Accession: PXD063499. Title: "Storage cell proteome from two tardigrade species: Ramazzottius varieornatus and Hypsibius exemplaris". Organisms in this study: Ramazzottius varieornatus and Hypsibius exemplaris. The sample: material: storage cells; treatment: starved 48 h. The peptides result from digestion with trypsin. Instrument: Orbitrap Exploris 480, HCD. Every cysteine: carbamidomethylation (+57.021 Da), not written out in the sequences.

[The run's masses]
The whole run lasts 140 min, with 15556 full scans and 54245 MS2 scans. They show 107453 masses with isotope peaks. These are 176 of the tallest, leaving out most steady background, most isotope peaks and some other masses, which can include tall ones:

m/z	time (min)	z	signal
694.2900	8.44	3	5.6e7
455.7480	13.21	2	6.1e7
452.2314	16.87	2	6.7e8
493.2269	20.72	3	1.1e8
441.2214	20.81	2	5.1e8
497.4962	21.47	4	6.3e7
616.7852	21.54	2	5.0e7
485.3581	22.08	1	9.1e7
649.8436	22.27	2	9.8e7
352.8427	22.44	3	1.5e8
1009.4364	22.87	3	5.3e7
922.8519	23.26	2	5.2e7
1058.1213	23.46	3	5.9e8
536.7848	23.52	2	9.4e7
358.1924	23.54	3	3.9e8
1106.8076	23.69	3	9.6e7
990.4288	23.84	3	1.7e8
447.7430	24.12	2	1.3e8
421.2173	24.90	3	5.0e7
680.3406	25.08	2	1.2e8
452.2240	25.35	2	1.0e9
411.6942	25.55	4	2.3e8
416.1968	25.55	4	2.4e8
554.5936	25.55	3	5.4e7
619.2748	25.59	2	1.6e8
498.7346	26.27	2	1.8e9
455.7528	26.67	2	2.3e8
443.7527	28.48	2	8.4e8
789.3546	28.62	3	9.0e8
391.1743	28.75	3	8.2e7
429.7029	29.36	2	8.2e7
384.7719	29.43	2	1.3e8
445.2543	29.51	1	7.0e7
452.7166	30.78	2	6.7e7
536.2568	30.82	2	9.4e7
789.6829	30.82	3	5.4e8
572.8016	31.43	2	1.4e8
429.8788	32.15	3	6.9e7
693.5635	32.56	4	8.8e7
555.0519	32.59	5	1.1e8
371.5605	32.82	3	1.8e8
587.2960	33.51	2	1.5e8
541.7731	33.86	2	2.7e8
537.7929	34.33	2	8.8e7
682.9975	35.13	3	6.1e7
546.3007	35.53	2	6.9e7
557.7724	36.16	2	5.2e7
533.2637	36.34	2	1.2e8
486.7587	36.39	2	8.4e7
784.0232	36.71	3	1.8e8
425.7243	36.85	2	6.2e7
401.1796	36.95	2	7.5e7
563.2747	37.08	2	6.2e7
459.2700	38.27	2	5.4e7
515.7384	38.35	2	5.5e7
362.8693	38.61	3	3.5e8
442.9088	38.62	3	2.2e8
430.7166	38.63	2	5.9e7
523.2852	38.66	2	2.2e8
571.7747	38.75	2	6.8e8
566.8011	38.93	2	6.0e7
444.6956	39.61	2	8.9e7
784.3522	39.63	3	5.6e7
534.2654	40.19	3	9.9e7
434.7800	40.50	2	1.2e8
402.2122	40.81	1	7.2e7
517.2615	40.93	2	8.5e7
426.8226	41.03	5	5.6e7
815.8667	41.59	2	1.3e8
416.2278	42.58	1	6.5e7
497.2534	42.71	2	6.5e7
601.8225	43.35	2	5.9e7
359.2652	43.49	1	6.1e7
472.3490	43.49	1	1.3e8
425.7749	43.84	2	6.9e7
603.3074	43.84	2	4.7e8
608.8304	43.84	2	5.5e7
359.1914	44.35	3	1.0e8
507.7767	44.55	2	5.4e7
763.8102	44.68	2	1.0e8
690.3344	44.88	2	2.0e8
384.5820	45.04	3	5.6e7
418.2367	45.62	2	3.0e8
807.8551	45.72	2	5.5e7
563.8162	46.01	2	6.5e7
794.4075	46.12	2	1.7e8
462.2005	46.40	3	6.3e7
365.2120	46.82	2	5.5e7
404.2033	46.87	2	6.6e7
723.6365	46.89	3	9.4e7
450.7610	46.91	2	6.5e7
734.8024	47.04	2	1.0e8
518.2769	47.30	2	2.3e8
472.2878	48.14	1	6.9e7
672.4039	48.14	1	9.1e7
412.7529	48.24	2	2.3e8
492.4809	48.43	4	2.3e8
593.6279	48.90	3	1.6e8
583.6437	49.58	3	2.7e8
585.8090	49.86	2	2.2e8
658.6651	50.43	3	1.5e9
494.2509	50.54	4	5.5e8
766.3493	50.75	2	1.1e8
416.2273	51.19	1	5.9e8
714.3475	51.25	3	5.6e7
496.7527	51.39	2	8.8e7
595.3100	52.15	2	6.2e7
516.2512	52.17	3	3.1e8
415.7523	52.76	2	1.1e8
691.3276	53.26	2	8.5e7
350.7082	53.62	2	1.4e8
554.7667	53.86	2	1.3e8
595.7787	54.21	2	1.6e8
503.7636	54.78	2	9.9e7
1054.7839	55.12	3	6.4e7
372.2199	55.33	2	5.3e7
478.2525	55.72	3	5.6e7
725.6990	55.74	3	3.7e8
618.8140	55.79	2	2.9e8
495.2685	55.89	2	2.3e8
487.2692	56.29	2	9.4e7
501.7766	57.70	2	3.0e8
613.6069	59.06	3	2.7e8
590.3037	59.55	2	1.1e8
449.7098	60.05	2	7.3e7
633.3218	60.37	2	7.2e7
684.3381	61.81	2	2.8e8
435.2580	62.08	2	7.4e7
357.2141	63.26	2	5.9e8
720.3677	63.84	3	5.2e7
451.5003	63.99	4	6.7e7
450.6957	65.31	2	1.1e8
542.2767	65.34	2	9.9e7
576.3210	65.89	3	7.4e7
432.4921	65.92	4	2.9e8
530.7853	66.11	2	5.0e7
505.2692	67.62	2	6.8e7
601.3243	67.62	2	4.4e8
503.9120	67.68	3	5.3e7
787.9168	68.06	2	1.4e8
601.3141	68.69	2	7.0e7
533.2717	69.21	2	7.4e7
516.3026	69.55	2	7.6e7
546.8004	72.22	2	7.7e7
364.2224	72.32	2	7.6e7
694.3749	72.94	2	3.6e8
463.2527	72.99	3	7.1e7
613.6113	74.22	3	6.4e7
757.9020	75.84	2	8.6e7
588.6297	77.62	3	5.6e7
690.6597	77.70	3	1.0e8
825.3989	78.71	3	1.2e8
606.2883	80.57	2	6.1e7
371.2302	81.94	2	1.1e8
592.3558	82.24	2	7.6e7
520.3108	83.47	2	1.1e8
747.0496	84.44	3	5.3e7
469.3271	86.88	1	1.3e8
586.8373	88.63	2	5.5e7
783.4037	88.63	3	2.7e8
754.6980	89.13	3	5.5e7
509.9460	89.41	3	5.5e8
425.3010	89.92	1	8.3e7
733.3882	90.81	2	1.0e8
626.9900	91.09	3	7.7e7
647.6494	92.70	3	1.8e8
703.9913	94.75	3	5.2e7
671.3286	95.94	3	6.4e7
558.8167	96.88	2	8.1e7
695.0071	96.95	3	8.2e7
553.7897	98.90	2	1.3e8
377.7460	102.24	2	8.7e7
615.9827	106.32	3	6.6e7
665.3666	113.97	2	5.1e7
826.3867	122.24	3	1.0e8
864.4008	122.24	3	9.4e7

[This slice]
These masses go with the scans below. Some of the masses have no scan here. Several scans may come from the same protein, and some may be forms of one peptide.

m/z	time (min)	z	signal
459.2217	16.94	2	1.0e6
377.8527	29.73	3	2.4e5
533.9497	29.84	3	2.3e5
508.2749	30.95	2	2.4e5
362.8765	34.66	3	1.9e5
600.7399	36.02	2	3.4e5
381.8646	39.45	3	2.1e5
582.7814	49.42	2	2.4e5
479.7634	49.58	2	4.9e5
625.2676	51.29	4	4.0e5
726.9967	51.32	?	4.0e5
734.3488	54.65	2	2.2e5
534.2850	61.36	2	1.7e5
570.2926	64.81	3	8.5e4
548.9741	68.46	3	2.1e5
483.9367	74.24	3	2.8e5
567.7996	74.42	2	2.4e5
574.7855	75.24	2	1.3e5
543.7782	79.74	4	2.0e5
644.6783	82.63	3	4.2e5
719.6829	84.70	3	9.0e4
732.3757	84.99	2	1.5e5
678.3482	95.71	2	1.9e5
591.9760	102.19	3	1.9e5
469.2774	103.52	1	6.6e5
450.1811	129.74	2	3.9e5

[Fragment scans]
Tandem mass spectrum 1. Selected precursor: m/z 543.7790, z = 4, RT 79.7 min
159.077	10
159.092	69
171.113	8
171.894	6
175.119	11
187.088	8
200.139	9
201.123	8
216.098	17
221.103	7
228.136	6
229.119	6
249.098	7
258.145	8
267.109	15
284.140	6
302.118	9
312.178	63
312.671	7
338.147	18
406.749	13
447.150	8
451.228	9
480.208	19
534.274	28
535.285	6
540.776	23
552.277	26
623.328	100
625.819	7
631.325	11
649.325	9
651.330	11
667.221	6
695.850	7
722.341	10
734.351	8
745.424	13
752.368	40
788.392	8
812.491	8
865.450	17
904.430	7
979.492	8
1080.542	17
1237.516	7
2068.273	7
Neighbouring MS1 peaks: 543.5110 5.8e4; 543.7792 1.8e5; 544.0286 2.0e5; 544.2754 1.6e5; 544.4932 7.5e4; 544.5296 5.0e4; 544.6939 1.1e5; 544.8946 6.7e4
Candidate peptides:
1. EHALTPWSAVTNIEPVDHR (very high)
Peak labels: 159.077 -> int SA, 159.092 -> immonium W, 171.113 -> int AV, 175.119 -> y1, 201.123 -> int VT, 216.098 -> int TN, 249.098 -> b2-H2O, 258.145 -> int SAV, 267.109 -> b2, 284.140 -> int PW, 312.178 -> y2, 338.147 -> b3, 451.228 -> b4, 534.274 -> b5-H2O, 540.776 -> y9++, 552.277 -> b5, 623.328 -> y5, 625.819 -> y11++, 631.325 -> b6-H2O, 649.325 -> b6, 734.351 -> y6-H2O, 752.368 -> y6, 865.450 -> y7, 904.430 -> b8-H2O, 979.492 -> y8, 1080.542 -> y9

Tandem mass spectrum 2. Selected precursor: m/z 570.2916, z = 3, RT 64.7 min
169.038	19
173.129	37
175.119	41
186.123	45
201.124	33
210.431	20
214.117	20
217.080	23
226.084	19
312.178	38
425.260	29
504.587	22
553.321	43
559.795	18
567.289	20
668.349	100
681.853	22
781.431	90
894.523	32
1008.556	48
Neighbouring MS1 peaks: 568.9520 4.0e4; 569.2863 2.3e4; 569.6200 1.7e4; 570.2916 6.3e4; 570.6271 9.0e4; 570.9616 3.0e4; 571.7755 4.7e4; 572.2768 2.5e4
Candidate peptides:
1. LSEENQNLLDQIHR (very high)
Peak labels: 173.129 -> a2, 175.119 -> y1, 201.124 -> b2, 217.080 -> int SE, 312.178 -> y2, 425.260 -> y3, 553.321 -> y4, 668.349 -> y5, 781.431 -> y6, 894.523 -> y7, 1008.556 -> y8

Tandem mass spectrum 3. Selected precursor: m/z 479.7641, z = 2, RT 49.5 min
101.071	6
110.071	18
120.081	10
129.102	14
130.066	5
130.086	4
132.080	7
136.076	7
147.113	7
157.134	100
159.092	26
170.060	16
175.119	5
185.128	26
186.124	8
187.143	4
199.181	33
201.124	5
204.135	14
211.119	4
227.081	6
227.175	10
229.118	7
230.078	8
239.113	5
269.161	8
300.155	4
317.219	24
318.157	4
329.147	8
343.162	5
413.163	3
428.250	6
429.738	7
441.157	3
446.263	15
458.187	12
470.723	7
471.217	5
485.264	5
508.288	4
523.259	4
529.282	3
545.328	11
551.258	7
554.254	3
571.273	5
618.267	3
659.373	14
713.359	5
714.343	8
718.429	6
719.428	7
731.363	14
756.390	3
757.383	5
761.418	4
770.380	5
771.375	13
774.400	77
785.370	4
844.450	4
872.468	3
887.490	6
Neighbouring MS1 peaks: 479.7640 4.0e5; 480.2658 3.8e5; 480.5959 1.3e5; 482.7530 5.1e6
Candidate peptides:
1. ALDNVELGK (very high)
Peak labels: 129.102 -> y1-H2O, 130.086 -> y1-NH3, 147.113 -> y1, 157.134 -> a2, 185.128 -> b2, 186.124 -> y2-H2O, 201.124 -> int LD-CO, 204.135 -> y2, 229.118 -> int LD, 230.078 -> int DN, 300.155 -> b3, 317.219 -> y3, 329.147 -> int DNV, 343.162 -> int LDN, 428.250 -> y4-H2O, 446.263 -> y4, 458.187 -> int DNVE, 545.328 -> y5, 659.373 -> y6, 756.390 -> y7-H2O, 757.383 -> y7-NH3, 774.400 -> y7, 887.490 -> y8

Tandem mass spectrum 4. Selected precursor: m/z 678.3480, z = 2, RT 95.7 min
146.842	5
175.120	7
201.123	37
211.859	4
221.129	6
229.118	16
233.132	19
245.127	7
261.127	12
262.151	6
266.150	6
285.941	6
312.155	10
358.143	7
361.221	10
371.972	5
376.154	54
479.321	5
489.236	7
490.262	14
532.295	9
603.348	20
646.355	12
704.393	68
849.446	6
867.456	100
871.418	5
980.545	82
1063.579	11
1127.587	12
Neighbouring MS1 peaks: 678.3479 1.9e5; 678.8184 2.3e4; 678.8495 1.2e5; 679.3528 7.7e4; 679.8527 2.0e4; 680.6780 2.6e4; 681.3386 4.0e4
Candidate peptides:
1. DLM(ox)LYTLEVSR (very high)
Peak labels: 175.120 -> y1, 201.123 -> a2, 229.118 -> b2, 233.132 -> int LM(ox)-CO, 245.127 -> y2-NH3, 261.127 -> int LM(ox), 262.151 -> y2, 312.155 -> b3-CH4SO, 358.143 -> b3-H2O, 361.221 -> y3, 376.154 -> b3, 489.236 -> b4, 490.262 -> y4, 603.348 -> y5, 704.393 -> y6, 849.446 -> y7-H2O, 867.456 -> y7, 980.545 -> y8, 1063.579 -> y9-CH4SO, 1127.587 -> y9

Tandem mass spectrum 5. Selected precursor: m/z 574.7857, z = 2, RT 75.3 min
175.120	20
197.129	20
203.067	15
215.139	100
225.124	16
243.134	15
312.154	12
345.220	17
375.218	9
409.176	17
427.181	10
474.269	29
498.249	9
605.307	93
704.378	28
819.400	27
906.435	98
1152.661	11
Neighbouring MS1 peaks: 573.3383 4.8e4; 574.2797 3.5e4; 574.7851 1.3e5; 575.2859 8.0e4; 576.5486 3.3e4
Candidate peptides:
1. ELSDVMEAVR (very high)
Peak labels: 175.120 -> y1, 203.067 -> int SD, 215.139 -> a2, 225.124 -> b2-H2O, 243.134 -> b2, 312.154 -> b3-H2O, 345.220 -> y3, 427.181 -> b4-H2O, 474.269 -> y4, 605.307 -> y5, 704.378 -> y6, 819.400 -> y7, 906.435 -> y8

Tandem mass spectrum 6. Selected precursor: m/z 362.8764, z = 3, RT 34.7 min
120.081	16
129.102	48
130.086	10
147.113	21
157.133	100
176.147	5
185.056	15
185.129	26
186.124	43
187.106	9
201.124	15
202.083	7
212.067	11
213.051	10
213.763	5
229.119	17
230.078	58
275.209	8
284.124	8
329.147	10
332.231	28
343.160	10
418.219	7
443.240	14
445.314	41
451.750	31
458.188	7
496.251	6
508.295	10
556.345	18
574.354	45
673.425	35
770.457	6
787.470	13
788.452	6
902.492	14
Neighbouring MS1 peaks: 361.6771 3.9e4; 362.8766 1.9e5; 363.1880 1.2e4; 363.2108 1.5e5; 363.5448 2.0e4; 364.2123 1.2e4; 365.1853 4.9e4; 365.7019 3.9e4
Compared with scan 3, this peptide measures about 128.09 Da heavier. Recurring here: that scan's b2 and y1. Moved by the same mass: that scan's y2 to 332.231 (y3 here), y3 to 445.314 (y4 here), y4 to 574.354 (y5 here), y5 to 673.425 (y6 here), y6 to 787.470 (y7 here).
Candidate peptides:
1. ALDNVELGKK (very high)
Peak labels: 129.102 -> y1-H2O, 130.086 -> y1-NH3, 147.113 -> y1, 157.133 -> a2, 185.129 -> b2, 186.124 -> int GK, 201.124 -> int LD-CO, 202.083 -> int DN-CO, 229.119 -> int LD, 230.078 -> int DN, 275.209 -> y2, 329.147 -> int DNV, 332.231 -> y3, 343.160 -> int LDN, 443.240 -> y8-NH3++, 445.314 -> y4, 451.750 -> y8++, 458.188 -> int DNVE, 508.295 -> y9++, 556.345 -> y5-H2O, 574.354 -> y5, 673.425 -> y6, 787.470 -> y7, 902.492 -> y8

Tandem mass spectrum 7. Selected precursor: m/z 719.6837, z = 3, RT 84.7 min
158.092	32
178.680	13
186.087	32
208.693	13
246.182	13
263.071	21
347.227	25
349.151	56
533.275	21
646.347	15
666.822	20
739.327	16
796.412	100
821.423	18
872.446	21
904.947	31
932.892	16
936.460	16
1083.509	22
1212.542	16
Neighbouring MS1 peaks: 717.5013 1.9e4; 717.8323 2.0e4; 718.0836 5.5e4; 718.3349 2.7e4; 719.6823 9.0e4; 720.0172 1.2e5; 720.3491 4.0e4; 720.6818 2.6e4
Candidate peptides:
1. NAYLALQGNEFDNNM(ox)VTVK (very high)
Peak labels: 158.092 -> a2, 186.087 -> b2, 246.182 -> y2, 347.227 -> y3, 349.151 -> b3, 533.275 -> b5, 646.347 -> b6, 821.423 -> y7, 872.446 -> y8-CH4SO, 904.947 -> y16++, 936.460 -> y8, 1083.509 -> y9, 1212.542 -> y10

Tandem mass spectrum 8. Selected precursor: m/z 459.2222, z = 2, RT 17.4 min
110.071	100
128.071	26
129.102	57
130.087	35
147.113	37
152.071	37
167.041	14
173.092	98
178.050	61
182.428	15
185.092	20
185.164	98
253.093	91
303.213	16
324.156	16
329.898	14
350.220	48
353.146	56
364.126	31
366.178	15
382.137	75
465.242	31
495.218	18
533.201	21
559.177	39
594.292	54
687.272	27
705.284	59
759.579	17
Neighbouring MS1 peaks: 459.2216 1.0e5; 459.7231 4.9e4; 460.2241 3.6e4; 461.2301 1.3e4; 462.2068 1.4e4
Candidate peptides: no reliable match

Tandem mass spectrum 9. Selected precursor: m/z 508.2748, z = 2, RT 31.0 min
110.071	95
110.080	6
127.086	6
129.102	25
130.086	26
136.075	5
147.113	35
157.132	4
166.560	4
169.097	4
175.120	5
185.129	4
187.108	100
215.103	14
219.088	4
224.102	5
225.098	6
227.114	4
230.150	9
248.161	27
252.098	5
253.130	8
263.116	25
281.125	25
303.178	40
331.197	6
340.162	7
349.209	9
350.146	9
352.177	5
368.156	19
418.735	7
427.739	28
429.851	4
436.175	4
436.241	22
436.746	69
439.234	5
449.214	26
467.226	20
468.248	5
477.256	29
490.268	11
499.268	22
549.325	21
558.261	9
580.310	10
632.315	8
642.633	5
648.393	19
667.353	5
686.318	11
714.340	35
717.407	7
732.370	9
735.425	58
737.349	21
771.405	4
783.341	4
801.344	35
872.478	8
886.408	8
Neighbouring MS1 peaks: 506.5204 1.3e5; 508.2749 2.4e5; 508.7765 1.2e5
Candidate peptides:
1. (ac)-THSVISTTK (very high)
Peak labels: 110.071 -> immonium H, 129.102 -> y1-H2O, 130.086 -> y1-NH3, 147.113 -> y1, 169.097 -> int SV-H2O, 187.108 -> int SV, 225.098 -> int HS, 230.150 -> y2-H2O, 248.161 -> y2, 253.130 -> a2, 263.116 -> b2-H2O, 281.125 -> b2, 331.197 -> y3-H2O, 340.162 -> a3, 349.209 -> y3, 350.146 -> b3-H2O, 368.156 -> b3, 427.739 -> y8-H2O++, 436.241 -> y4, 436.746 -> y8++, 449.214 -> b4-H2O, 467.226 -> b4, 499.268 -> prec-H2O++, 549.325 -> y5, 580.310 -> b5, 648.393 -> y6, 735.425 -> y7, 872.478 -> y8

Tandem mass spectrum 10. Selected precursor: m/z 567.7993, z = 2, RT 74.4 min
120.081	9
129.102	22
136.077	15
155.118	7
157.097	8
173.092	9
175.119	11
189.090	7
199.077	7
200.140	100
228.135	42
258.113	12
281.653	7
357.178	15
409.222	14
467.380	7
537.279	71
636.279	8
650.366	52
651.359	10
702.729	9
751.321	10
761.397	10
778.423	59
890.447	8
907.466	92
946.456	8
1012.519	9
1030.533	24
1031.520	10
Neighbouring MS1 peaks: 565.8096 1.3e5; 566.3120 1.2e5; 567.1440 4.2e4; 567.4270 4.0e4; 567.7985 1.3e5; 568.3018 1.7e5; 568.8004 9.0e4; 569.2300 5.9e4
Candidate peptides:
1. NLEQLGASFR (very high)
Peak labels: 120.081 -> immonium F, 175.119 -> y1, 200.140 -> a2, 228.135 -> b2, 357.178 -> b3, 409.222 -> y3, 537.279 -> y5, 650.366 -> y6, 761.397 -> y7-NH3, 778.423 -> y7, 890.447 -> y8-NH3, 907.466 -> y8

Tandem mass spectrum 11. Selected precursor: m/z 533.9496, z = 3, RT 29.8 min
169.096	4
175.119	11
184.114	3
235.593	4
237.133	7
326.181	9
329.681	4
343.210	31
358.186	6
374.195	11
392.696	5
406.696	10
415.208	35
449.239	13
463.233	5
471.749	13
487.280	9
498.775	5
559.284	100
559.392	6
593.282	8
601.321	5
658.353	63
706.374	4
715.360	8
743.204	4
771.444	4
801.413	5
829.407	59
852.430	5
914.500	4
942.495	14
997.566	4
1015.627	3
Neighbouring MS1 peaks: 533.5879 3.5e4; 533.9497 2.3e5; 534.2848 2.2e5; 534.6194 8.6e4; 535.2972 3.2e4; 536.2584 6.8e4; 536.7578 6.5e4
Candidate peptides:
1. VHHINGGNIVSEPAR (very high)
Peak labels: 169.096 -> int PA, 175.119 -> y1, 237.133 -> b2, 326.181 -> y3-NH3, 343.210 -> y3, 358.186 -> b7++, 374.195 -> b3, 406.696 -> b8-NH3++, 415.208 -> b8++, 463.233 -> b9-NH3++, 471.749 -> b9++, 487.280 -> b4, 559.284 -> y5, 601.321 -> b5, 715.360 -> b7, 771.444 -> y7, 801.413 -> a8, 829.407 -> b8, 914.500 -> a9, 942.495 -> b9

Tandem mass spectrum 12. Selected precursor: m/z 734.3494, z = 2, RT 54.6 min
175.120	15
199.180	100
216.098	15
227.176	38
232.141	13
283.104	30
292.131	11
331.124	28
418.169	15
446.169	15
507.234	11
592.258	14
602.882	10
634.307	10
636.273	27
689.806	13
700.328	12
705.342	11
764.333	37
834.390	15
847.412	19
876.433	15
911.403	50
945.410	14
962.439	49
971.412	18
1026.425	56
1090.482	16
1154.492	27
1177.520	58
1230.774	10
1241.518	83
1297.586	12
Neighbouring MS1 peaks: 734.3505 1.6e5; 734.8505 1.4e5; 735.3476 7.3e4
Candidate peptides:
1. LLSQDFQEM(ox)QGR (very high)
Peak labels: 175.120 -> y1, 199.180 -> a2, 216.098 -> int SQ, 227.176 -> b2, 232.141 -> y2, 331.124 -> int SQD, 507.234 -> y4, 636.273 -> y5, 764.333 -> y6, 911.403 -> y7, 1026.425 -> y8, 1090.482 -> b9-H2O, 1154.492 -> y9, 1177.520 -> y10-CH4SO, 1241.518 -> y10

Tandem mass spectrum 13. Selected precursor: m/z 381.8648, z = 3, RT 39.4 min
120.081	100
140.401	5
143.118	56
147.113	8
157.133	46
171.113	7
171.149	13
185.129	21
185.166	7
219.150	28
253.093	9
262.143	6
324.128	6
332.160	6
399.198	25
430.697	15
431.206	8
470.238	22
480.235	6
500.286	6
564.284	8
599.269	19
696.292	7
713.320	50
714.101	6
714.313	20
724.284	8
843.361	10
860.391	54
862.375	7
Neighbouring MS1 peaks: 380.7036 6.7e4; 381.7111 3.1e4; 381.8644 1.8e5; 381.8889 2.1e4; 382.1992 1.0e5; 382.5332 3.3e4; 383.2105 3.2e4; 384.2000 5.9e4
Candidate peptides:
1. LAVFNEAHDK (very high)
Peak labels: 120.081 -> immonium F, 143.118 -> int AV-CO, 147.113 -> y1, 157.133 -> a2, 171.113 -> int AV, 185.129 -> b2, 253.093 -> int HD, 262.143 -> y2, 324.128 -> int AHD, 399.198 -> y3, 430.697 -> y7++, 470.238 -> y4, 480.235 -> y8++, 599.269 -> y5, 696.292 -> y6-NH3, 713.320 -> y6, 843.361 -> y7-NH3, 860.391 -> y7

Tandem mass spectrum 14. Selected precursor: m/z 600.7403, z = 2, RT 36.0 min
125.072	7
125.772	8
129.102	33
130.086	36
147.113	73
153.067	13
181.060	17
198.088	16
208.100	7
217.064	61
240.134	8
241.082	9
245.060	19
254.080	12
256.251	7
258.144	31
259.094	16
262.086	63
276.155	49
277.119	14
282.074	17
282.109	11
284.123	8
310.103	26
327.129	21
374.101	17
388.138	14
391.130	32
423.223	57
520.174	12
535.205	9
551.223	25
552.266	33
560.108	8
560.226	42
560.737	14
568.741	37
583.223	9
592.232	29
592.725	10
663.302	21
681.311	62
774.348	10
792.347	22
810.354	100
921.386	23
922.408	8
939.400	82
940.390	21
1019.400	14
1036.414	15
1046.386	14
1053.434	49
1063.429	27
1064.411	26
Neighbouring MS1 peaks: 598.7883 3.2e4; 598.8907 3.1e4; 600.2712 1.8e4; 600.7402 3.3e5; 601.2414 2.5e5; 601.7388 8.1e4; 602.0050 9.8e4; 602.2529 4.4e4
Candidate peptides:
1. M(ox)NEEEEFEK (very high)
Peak labels: 129.102 -> y1-H2O, 130.086 -> y1-NH3, 147.113 -> y1, 198.088 -> b2-CH4SO, 241.082 -> int EE-H2O, 245.060 -> b2-NH3, 258.144 -> y2-H2O, 259.094 -> int EE, 262.086 -> b2, 276.155 -> y2, 277.119 -> int EF, 327.129 -> b3-CH4SO, 374.101 -> b3-NH3, 388.138 -> int EEE, 391.130 -> b3, 423.223 -> y3, 520.174 -> b4, 535.205 -> int EEEF, 552.266 -> y4, 568.741 -> prec-CH4SO++, 592.232 -> prec-NH3++, 663.302 -> y5-H2O, 681.311 -> y5, 792.347 -> y6-H2O, 810.354 -> y6, 921.386 -> y7-H2O, 939.400 -> y7, 1036.414 -> y8-NH3, 1053.434 -> y8

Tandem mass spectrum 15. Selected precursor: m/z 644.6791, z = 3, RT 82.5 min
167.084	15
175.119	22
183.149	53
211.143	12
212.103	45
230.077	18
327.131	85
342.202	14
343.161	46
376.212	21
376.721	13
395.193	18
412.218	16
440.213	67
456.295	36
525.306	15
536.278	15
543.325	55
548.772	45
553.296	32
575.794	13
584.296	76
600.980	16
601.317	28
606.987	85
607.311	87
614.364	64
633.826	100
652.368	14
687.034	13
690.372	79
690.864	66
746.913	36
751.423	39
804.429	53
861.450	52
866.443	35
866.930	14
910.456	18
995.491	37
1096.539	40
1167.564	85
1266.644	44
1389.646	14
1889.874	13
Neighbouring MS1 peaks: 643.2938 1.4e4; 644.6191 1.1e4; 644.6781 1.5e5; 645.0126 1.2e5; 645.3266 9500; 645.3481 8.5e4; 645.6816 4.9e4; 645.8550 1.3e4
Candidate peptides:
1. LPNDLLVATEDHASPLAR (very high)
Peak labels: 175.119 -> y1, 183.149 -> a2, 211.143 -> b2, 212.103 -> int PN, 230.077 -> int ND, 327.131 -> int PND, 342.202 -> int DLL, 343.161 -> int NDL, 376.212 -> y7++, 412.218 -> a4, 440.213 -> b4, 456.295 -> y4, 525.306 -> y5-H2O, 536.278 -> b5-NH3, 543.325 -> y5, 548.772 -> y10++, 553.296 -> b5, 584.296 -> y11++, 606.987 -> y17+++, 614.364 -> y6, 633.826 -> y12++, 652.368 -> int PNDLLV, 690.372 -> y13++, 746.913 -> y14++, 751.423 -> y7, 804.429 -> y15++, 861.450 -> y16++, 866.443 -> y8, 995.491 -> y9, 1096.539 -> y10, 1167.564 -> y11, 1266.644 -> y12

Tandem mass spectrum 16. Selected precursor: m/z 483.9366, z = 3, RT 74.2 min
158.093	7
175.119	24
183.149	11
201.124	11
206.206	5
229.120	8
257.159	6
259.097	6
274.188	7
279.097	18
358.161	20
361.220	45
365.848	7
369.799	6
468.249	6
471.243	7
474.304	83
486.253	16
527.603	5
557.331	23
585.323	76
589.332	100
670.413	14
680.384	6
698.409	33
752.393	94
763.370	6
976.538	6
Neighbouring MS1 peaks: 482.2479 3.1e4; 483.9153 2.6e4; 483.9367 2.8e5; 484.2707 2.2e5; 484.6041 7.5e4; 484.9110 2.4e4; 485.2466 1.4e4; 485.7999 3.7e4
Candidate peptides:
1. KVEEVIYDLSVR (very high)
Peak labels: 158.093 -> y1-NH3, 175.119 -> y1, 201.124 -> int LS, 229.120 -> int VE, 257.159 -> y2-NH3, 274.188 -> y2, 279.097 -> int YD, 358.161 -> int VEE, 361.220 -> y3, 468.249 -> b4-H2O, 471.243 -> int EEVI, 474.304 -> y4, 486.253 -> b4, 557.331 -> a5, 585.323 -> b5, 589.332 -> y5, 670.413 -> a6, 698.409 -> b6, 752.393 -> y6

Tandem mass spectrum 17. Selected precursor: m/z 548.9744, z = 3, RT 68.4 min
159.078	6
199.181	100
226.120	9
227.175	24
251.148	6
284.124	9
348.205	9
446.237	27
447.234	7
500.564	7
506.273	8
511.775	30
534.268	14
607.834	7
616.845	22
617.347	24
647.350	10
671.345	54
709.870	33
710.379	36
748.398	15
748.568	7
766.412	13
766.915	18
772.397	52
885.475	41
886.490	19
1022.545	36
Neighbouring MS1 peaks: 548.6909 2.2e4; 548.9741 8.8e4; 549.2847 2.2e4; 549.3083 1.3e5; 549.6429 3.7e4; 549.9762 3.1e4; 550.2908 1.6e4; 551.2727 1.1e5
Candidate peptides:
1. LLADPIHLTPQPSSR (very high)
Peak labels: 199.181 -> a2, 226.120 -> int PQ, 227.175 -> b2, 251.148 -> int IH, 284.124 -> int ADP, 348.205 -> int PIH, 446.237 -> y4, 511.775 -> y9++, 607.834 -> y11-H2O++, 616.845 -> y11++, 617.347 -> y11++ M+1, 671.345 -> y6, 709.870 -> y13++, 766.412 -> y14++, 766.915 -> y14++ M+1, 772.397 -> y7, 885.475 -> y8, 1022.545 -> y9

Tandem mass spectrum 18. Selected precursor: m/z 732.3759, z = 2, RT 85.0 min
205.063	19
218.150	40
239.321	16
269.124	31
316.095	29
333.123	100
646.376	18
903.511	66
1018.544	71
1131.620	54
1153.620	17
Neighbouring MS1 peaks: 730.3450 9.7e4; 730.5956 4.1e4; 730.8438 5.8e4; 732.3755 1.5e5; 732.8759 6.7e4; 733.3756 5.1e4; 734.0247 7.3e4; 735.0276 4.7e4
Candidate peptides:
1. M(ox)GQLDGLSSLDIAK (high)
Peak labels: 205.063 -> b2, 218.150 -> y2, 269.124 -> b3-CH4SO, 316.095 -> b3-NH3, 333.123 -> b3, 646.376 -> y6, 903.511 -> y9, 1018.544 -> y10, 1131.620 -> y11

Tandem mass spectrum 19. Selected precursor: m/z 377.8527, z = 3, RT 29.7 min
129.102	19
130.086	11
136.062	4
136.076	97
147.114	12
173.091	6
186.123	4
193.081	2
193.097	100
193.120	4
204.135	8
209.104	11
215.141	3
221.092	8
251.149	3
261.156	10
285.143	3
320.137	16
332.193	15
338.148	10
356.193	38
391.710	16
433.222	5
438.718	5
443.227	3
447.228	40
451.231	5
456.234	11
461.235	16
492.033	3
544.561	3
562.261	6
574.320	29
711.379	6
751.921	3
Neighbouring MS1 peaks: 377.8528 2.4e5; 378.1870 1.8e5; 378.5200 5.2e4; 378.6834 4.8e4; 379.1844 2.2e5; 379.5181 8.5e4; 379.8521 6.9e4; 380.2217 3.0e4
Candidate peptides:
1. GYEAHLEAGGK (very high)
Peak labels: 129.102 -> y1-H2O, 130.086 -> y1-NH3, 136.076 -> immonium Y, 147.114 -> y1, 186.123 -> y2-H2O, 193.097 -> a2, 204.135 -> y2, 209.104 -> int AH, 221.092 -> b2, 251.149 -> int HL, 261.156 -> y3, 320.137 -> int EAH-H2O, 332.193 -> y4, 338.148 -> int EAH, 356.193 -> y7++, 391.710 -> y8++, 443.227 -> y5-H2O, 447.228 -> y9-H2O++, 451.231 -> int EAHL, 456.234 -> y9++, 461.235 -> y5, 574.320 -> y6, 711.379 -> y7

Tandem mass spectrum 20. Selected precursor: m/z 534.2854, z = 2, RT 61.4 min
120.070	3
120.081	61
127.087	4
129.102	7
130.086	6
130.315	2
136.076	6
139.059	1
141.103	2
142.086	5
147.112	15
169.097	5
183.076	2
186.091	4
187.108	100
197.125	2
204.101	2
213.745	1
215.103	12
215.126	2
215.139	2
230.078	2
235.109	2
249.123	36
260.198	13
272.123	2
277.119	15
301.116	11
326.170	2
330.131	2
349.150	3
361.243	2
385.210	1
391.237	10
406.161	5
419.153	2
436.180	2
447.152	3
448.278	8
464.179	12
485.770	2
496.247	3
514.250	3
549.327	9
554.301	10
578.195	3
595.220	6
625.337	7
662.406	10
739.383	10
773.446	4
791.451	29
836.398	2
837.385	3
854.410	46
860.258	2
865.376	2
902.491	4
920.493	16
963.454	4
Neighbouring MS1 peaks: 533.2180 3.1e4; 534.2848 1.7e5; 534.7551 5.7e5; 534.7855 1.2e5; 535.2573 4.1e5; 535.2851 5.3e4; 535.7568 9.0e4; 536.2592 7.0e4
Candidate peptides:
1. FEELTSTLK (very high)
Peak labels: 120.081 -> immonium F, 129.102 -> y1-H2O, 130.086 -> y1-NH3, 147.112 -> y1, 215.139 -> int LT, 249.123 -> a2, 260.198 -> y2, 277.119 -> b2, 361.243 -> y3, 406.161 -> b3, 448.278 -> y4, 549.327 -> y5, 662.406 -> y6, 773.446 -> y7-H2O, 791.451 -> y7, 902.491 -> y8-H2O, 920.493 -> y8
Probable co-eluting peptide: DVDNAYMIK [z=2] - 215.103 -> b2, 330.131 -> b3, 391.237 -> y3, 554.301 -> y4, 625.337 -> y5, 739.383 -> y6, 854.410 -> y7

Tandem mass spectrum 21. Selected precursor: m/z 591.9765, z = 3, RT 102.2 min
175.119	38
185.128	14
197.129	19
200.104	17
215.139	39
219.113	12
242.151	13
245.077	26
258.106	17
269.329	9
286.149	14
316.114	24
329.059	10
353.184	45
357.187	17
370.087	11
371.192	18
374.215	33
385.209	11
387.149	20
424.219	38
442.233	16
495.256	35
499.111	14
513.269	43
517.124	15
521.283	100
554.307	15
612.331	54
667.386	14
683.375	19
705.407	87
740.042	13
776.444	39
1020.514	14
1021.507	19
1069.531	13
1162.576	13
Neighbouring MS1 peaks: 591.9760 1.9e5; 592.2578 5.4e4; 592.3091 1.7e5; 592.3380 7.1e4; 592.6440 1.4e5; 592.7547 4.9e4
Candidate peptides:
1. EIQAAVAADEAIAFAQR (very high)
Peak labels: 175.119 -> y1, 185.128 -> int AI, 200.104 -> int QA, 215.139 -> a2, 219.113 -> int AF, 242.151 -> int IQ, 245.077 -> int DE, 286.149 -> y2-NH3, 316.114 -> int ADE, 353.184 -> b3-H2O, 357.187 -> y3-NH3, 371.192 -> b3, 374.215 -> y3, 385.209 -> int EAIA, 387.149 -> int AADE, 424.219 -> b4-H2O, 442.233 -> b4, 495.256 -> b5-H2O, 513.269 -> b5, 521.283 -> y4, 612.331 -> b6, 683.375 -> b7, 705.407 -> y6, 776.444 -> y7, 1020.514 -> y9, 1069.531 -> b11, 1162.576 -> y11

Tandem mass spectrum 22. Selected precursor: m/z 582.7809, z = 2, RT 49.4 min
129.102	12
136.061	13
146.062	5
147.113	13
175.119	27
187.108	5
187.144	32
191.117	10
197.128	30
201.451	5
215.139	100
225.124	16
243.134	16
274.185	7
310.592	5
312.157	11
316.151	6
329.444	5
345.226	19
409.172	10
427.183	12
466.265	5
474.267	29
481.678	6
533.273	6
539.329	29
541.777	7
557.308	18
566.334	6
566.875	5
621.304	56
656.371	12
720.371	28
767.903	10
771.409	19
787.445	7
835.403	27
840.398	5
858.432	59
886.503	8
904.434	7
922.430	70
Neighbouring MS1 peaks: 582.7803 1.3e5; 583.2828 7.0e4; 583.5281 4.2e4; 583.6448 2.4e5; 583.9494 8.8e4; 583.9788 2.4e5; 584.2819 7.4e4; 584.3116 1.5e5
Compared with scan 5, this peptide measures about 15.99 Da heavier. Recurring here: scan 5's b2, y1, y3 and y4. Shifted by that mass: scan 5's y5 to 621.304, y6 to 720.371, y7 to 835.403, y8 to 922.430.
Candidate peptides:
1. ELSDVM(ox)EAVR (very high)
Peak labels: 175.119 -> y1, 215.139 -> a2, 225.124 -> b2-H2O, 243.134 -> b2, 274.185 -> y2, 312.157 -> b3-H2O, 316.151 -> int LSD, 345.226 -> y3, 427.183 -> b4-H2O, 474.267 -> y4, 557.308 -> y5-CH4SO, 621.304 -> y5, 656.371 -> y6-CH4SO, 720.371 -> y6, 835.403 -> y7, 858.432 -> y8-CH4SO, 922.430 -> y8

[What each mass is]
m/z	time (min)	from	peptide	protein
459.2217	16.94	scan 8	no label	-
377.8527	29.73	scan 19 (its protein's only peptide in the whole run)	GYEAHLEAGGK	Deoxyhypusine synthase (A0A1D1VQA8) (rests on one peptide)
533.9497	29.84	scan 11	VHHINGGNIVSEPAR	Peptidase M16 N-terminal domain-containing protein (A0A1D1VMU6)
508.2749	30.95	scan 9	(ac)-THSVISTTK	EML-like second beta-propeller domain-containing protein (A0A1D1UCG4)
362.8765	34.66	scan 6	ALDNVELGKK	Eukaryotic translation initiation factor 3 subunit L (A0A1D1V364)
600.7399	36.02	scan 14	M(ox)NEEEEFEK	Eukaryotic translation initiation factor 3 subunit L (A0A1D1V364)
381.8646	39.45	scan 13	LAVFNEAHDK	EML-like second beta-propeller domain-containing protein (A0A1D1UCG4)
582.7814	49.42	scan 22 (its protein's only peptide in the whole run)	ELSDVM(ox)EAVR	Roadblock/LAMTOR2 domain-containing protein (A0A1D1V9W5) (rests on one peptide)
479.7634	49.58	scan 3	ALDNVELGK	Eukaryotic translation initiation factor 3 subunit L (A0A1D1V364)
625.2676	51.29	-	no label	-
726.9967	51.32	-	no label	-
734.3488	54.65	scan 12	LLSQDFQEM(ox)QGR	RNA helicase (A0A1D1UEN0)
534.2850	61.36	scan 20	FEELTSTLK	Eukaryotic translation initiation factor 3 subunit L (A0A1D1V364)
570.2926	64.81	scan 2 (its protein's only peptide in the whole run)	LSEENQNLLDQIHR	Leucine-rich repeat flightless-interacting protein 2 (A0A1D1W2L9) (rests on one peptide)
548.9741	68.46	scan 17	LLADPIHLTPQPSSR	LEM domain-containing protein (A0A1D1V4W6)
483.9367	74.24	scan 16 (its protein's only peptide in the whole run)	KVEEVIYDLSVR	Translin (A0A1D1V227) (rests on one peptide)
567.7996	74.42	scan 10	NLEQLGASFR	Peptidase M16 N-terminal domain-containing protein (A0A1D1VMU6)
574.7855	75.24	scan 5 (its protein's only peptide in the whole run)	ELSDVMEAVR	Roadblock/LAMTOR2 domain-containing protein (A0A1D1V9W5) (rests on one peptide)
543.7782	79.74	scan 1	EHALTPWSAVTNIEPVDHR	Peptidase M16 N-terminal domain-containing protein (A0A1D1VMU6)
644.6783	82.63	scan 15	LPNDLLVATEDHASPLAR	Peptidase M16 N-terminal domain-containing protein (A0A1D1VMU6)
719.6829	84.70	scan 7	NAYLALQGNEFDNNM(ox)VTVK	LEM domain-containing protein (A0A1D1V4W6)
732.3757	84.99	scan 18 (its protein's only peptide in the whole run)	M(ox)GQLDGLSSLDIAK	Metalloendopeptidase (A0A1D1W204) (rests on one peptide)
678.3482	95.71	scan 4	DLM(ox)LYTLEVSR	Peptidase M16 N-terminal domain-containing protein (A0A1D1VMU6)
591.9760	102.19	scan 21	EIQAAVAADEAIAFAQR	RNA helicase (A0A1D1UEN0)
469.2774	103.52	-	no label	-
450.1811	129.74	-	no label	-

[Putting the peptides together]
- Scans 1, 4, 10, 11 and 15: 5 peptides of Peptidase M16 N-terminal domain-containing protein (RvY_13444-1, A0A1D1VMU6). These scans cover residues 65-82, 124-133, 139-149 and 268-301 of its 501 residues.
- Scans 3, 6, 14 and 20: 4 peptides of Eukaryotic translation initiation factor 3 subunit L (RvY_05186-1, A0A1D1V364). These scans cover residues 343-352, 472-480 and 617-625 of its 636 residues.
- Scans 7 and 17: 2 peptides of LEM domain-containing protein (RvY_05454-1, A0A1D1V4W6). These scans cover residues 267-281 and 731-749 of its 777 residues.
- Scans 9 and 13: 2 peptides of EML-like second beta-propeller domain-containing protein (RvY_00341-1, A0A1D1UCG4). These scans cover residues 2-10 and 267-276 of its 309 residues.
- Scans 12 and 21: 2 peptides of RNA helicase (RvY_00978-1, A0A1D1UEN0). These scans cover residues 272-283 and 501-517 of its 608 residues.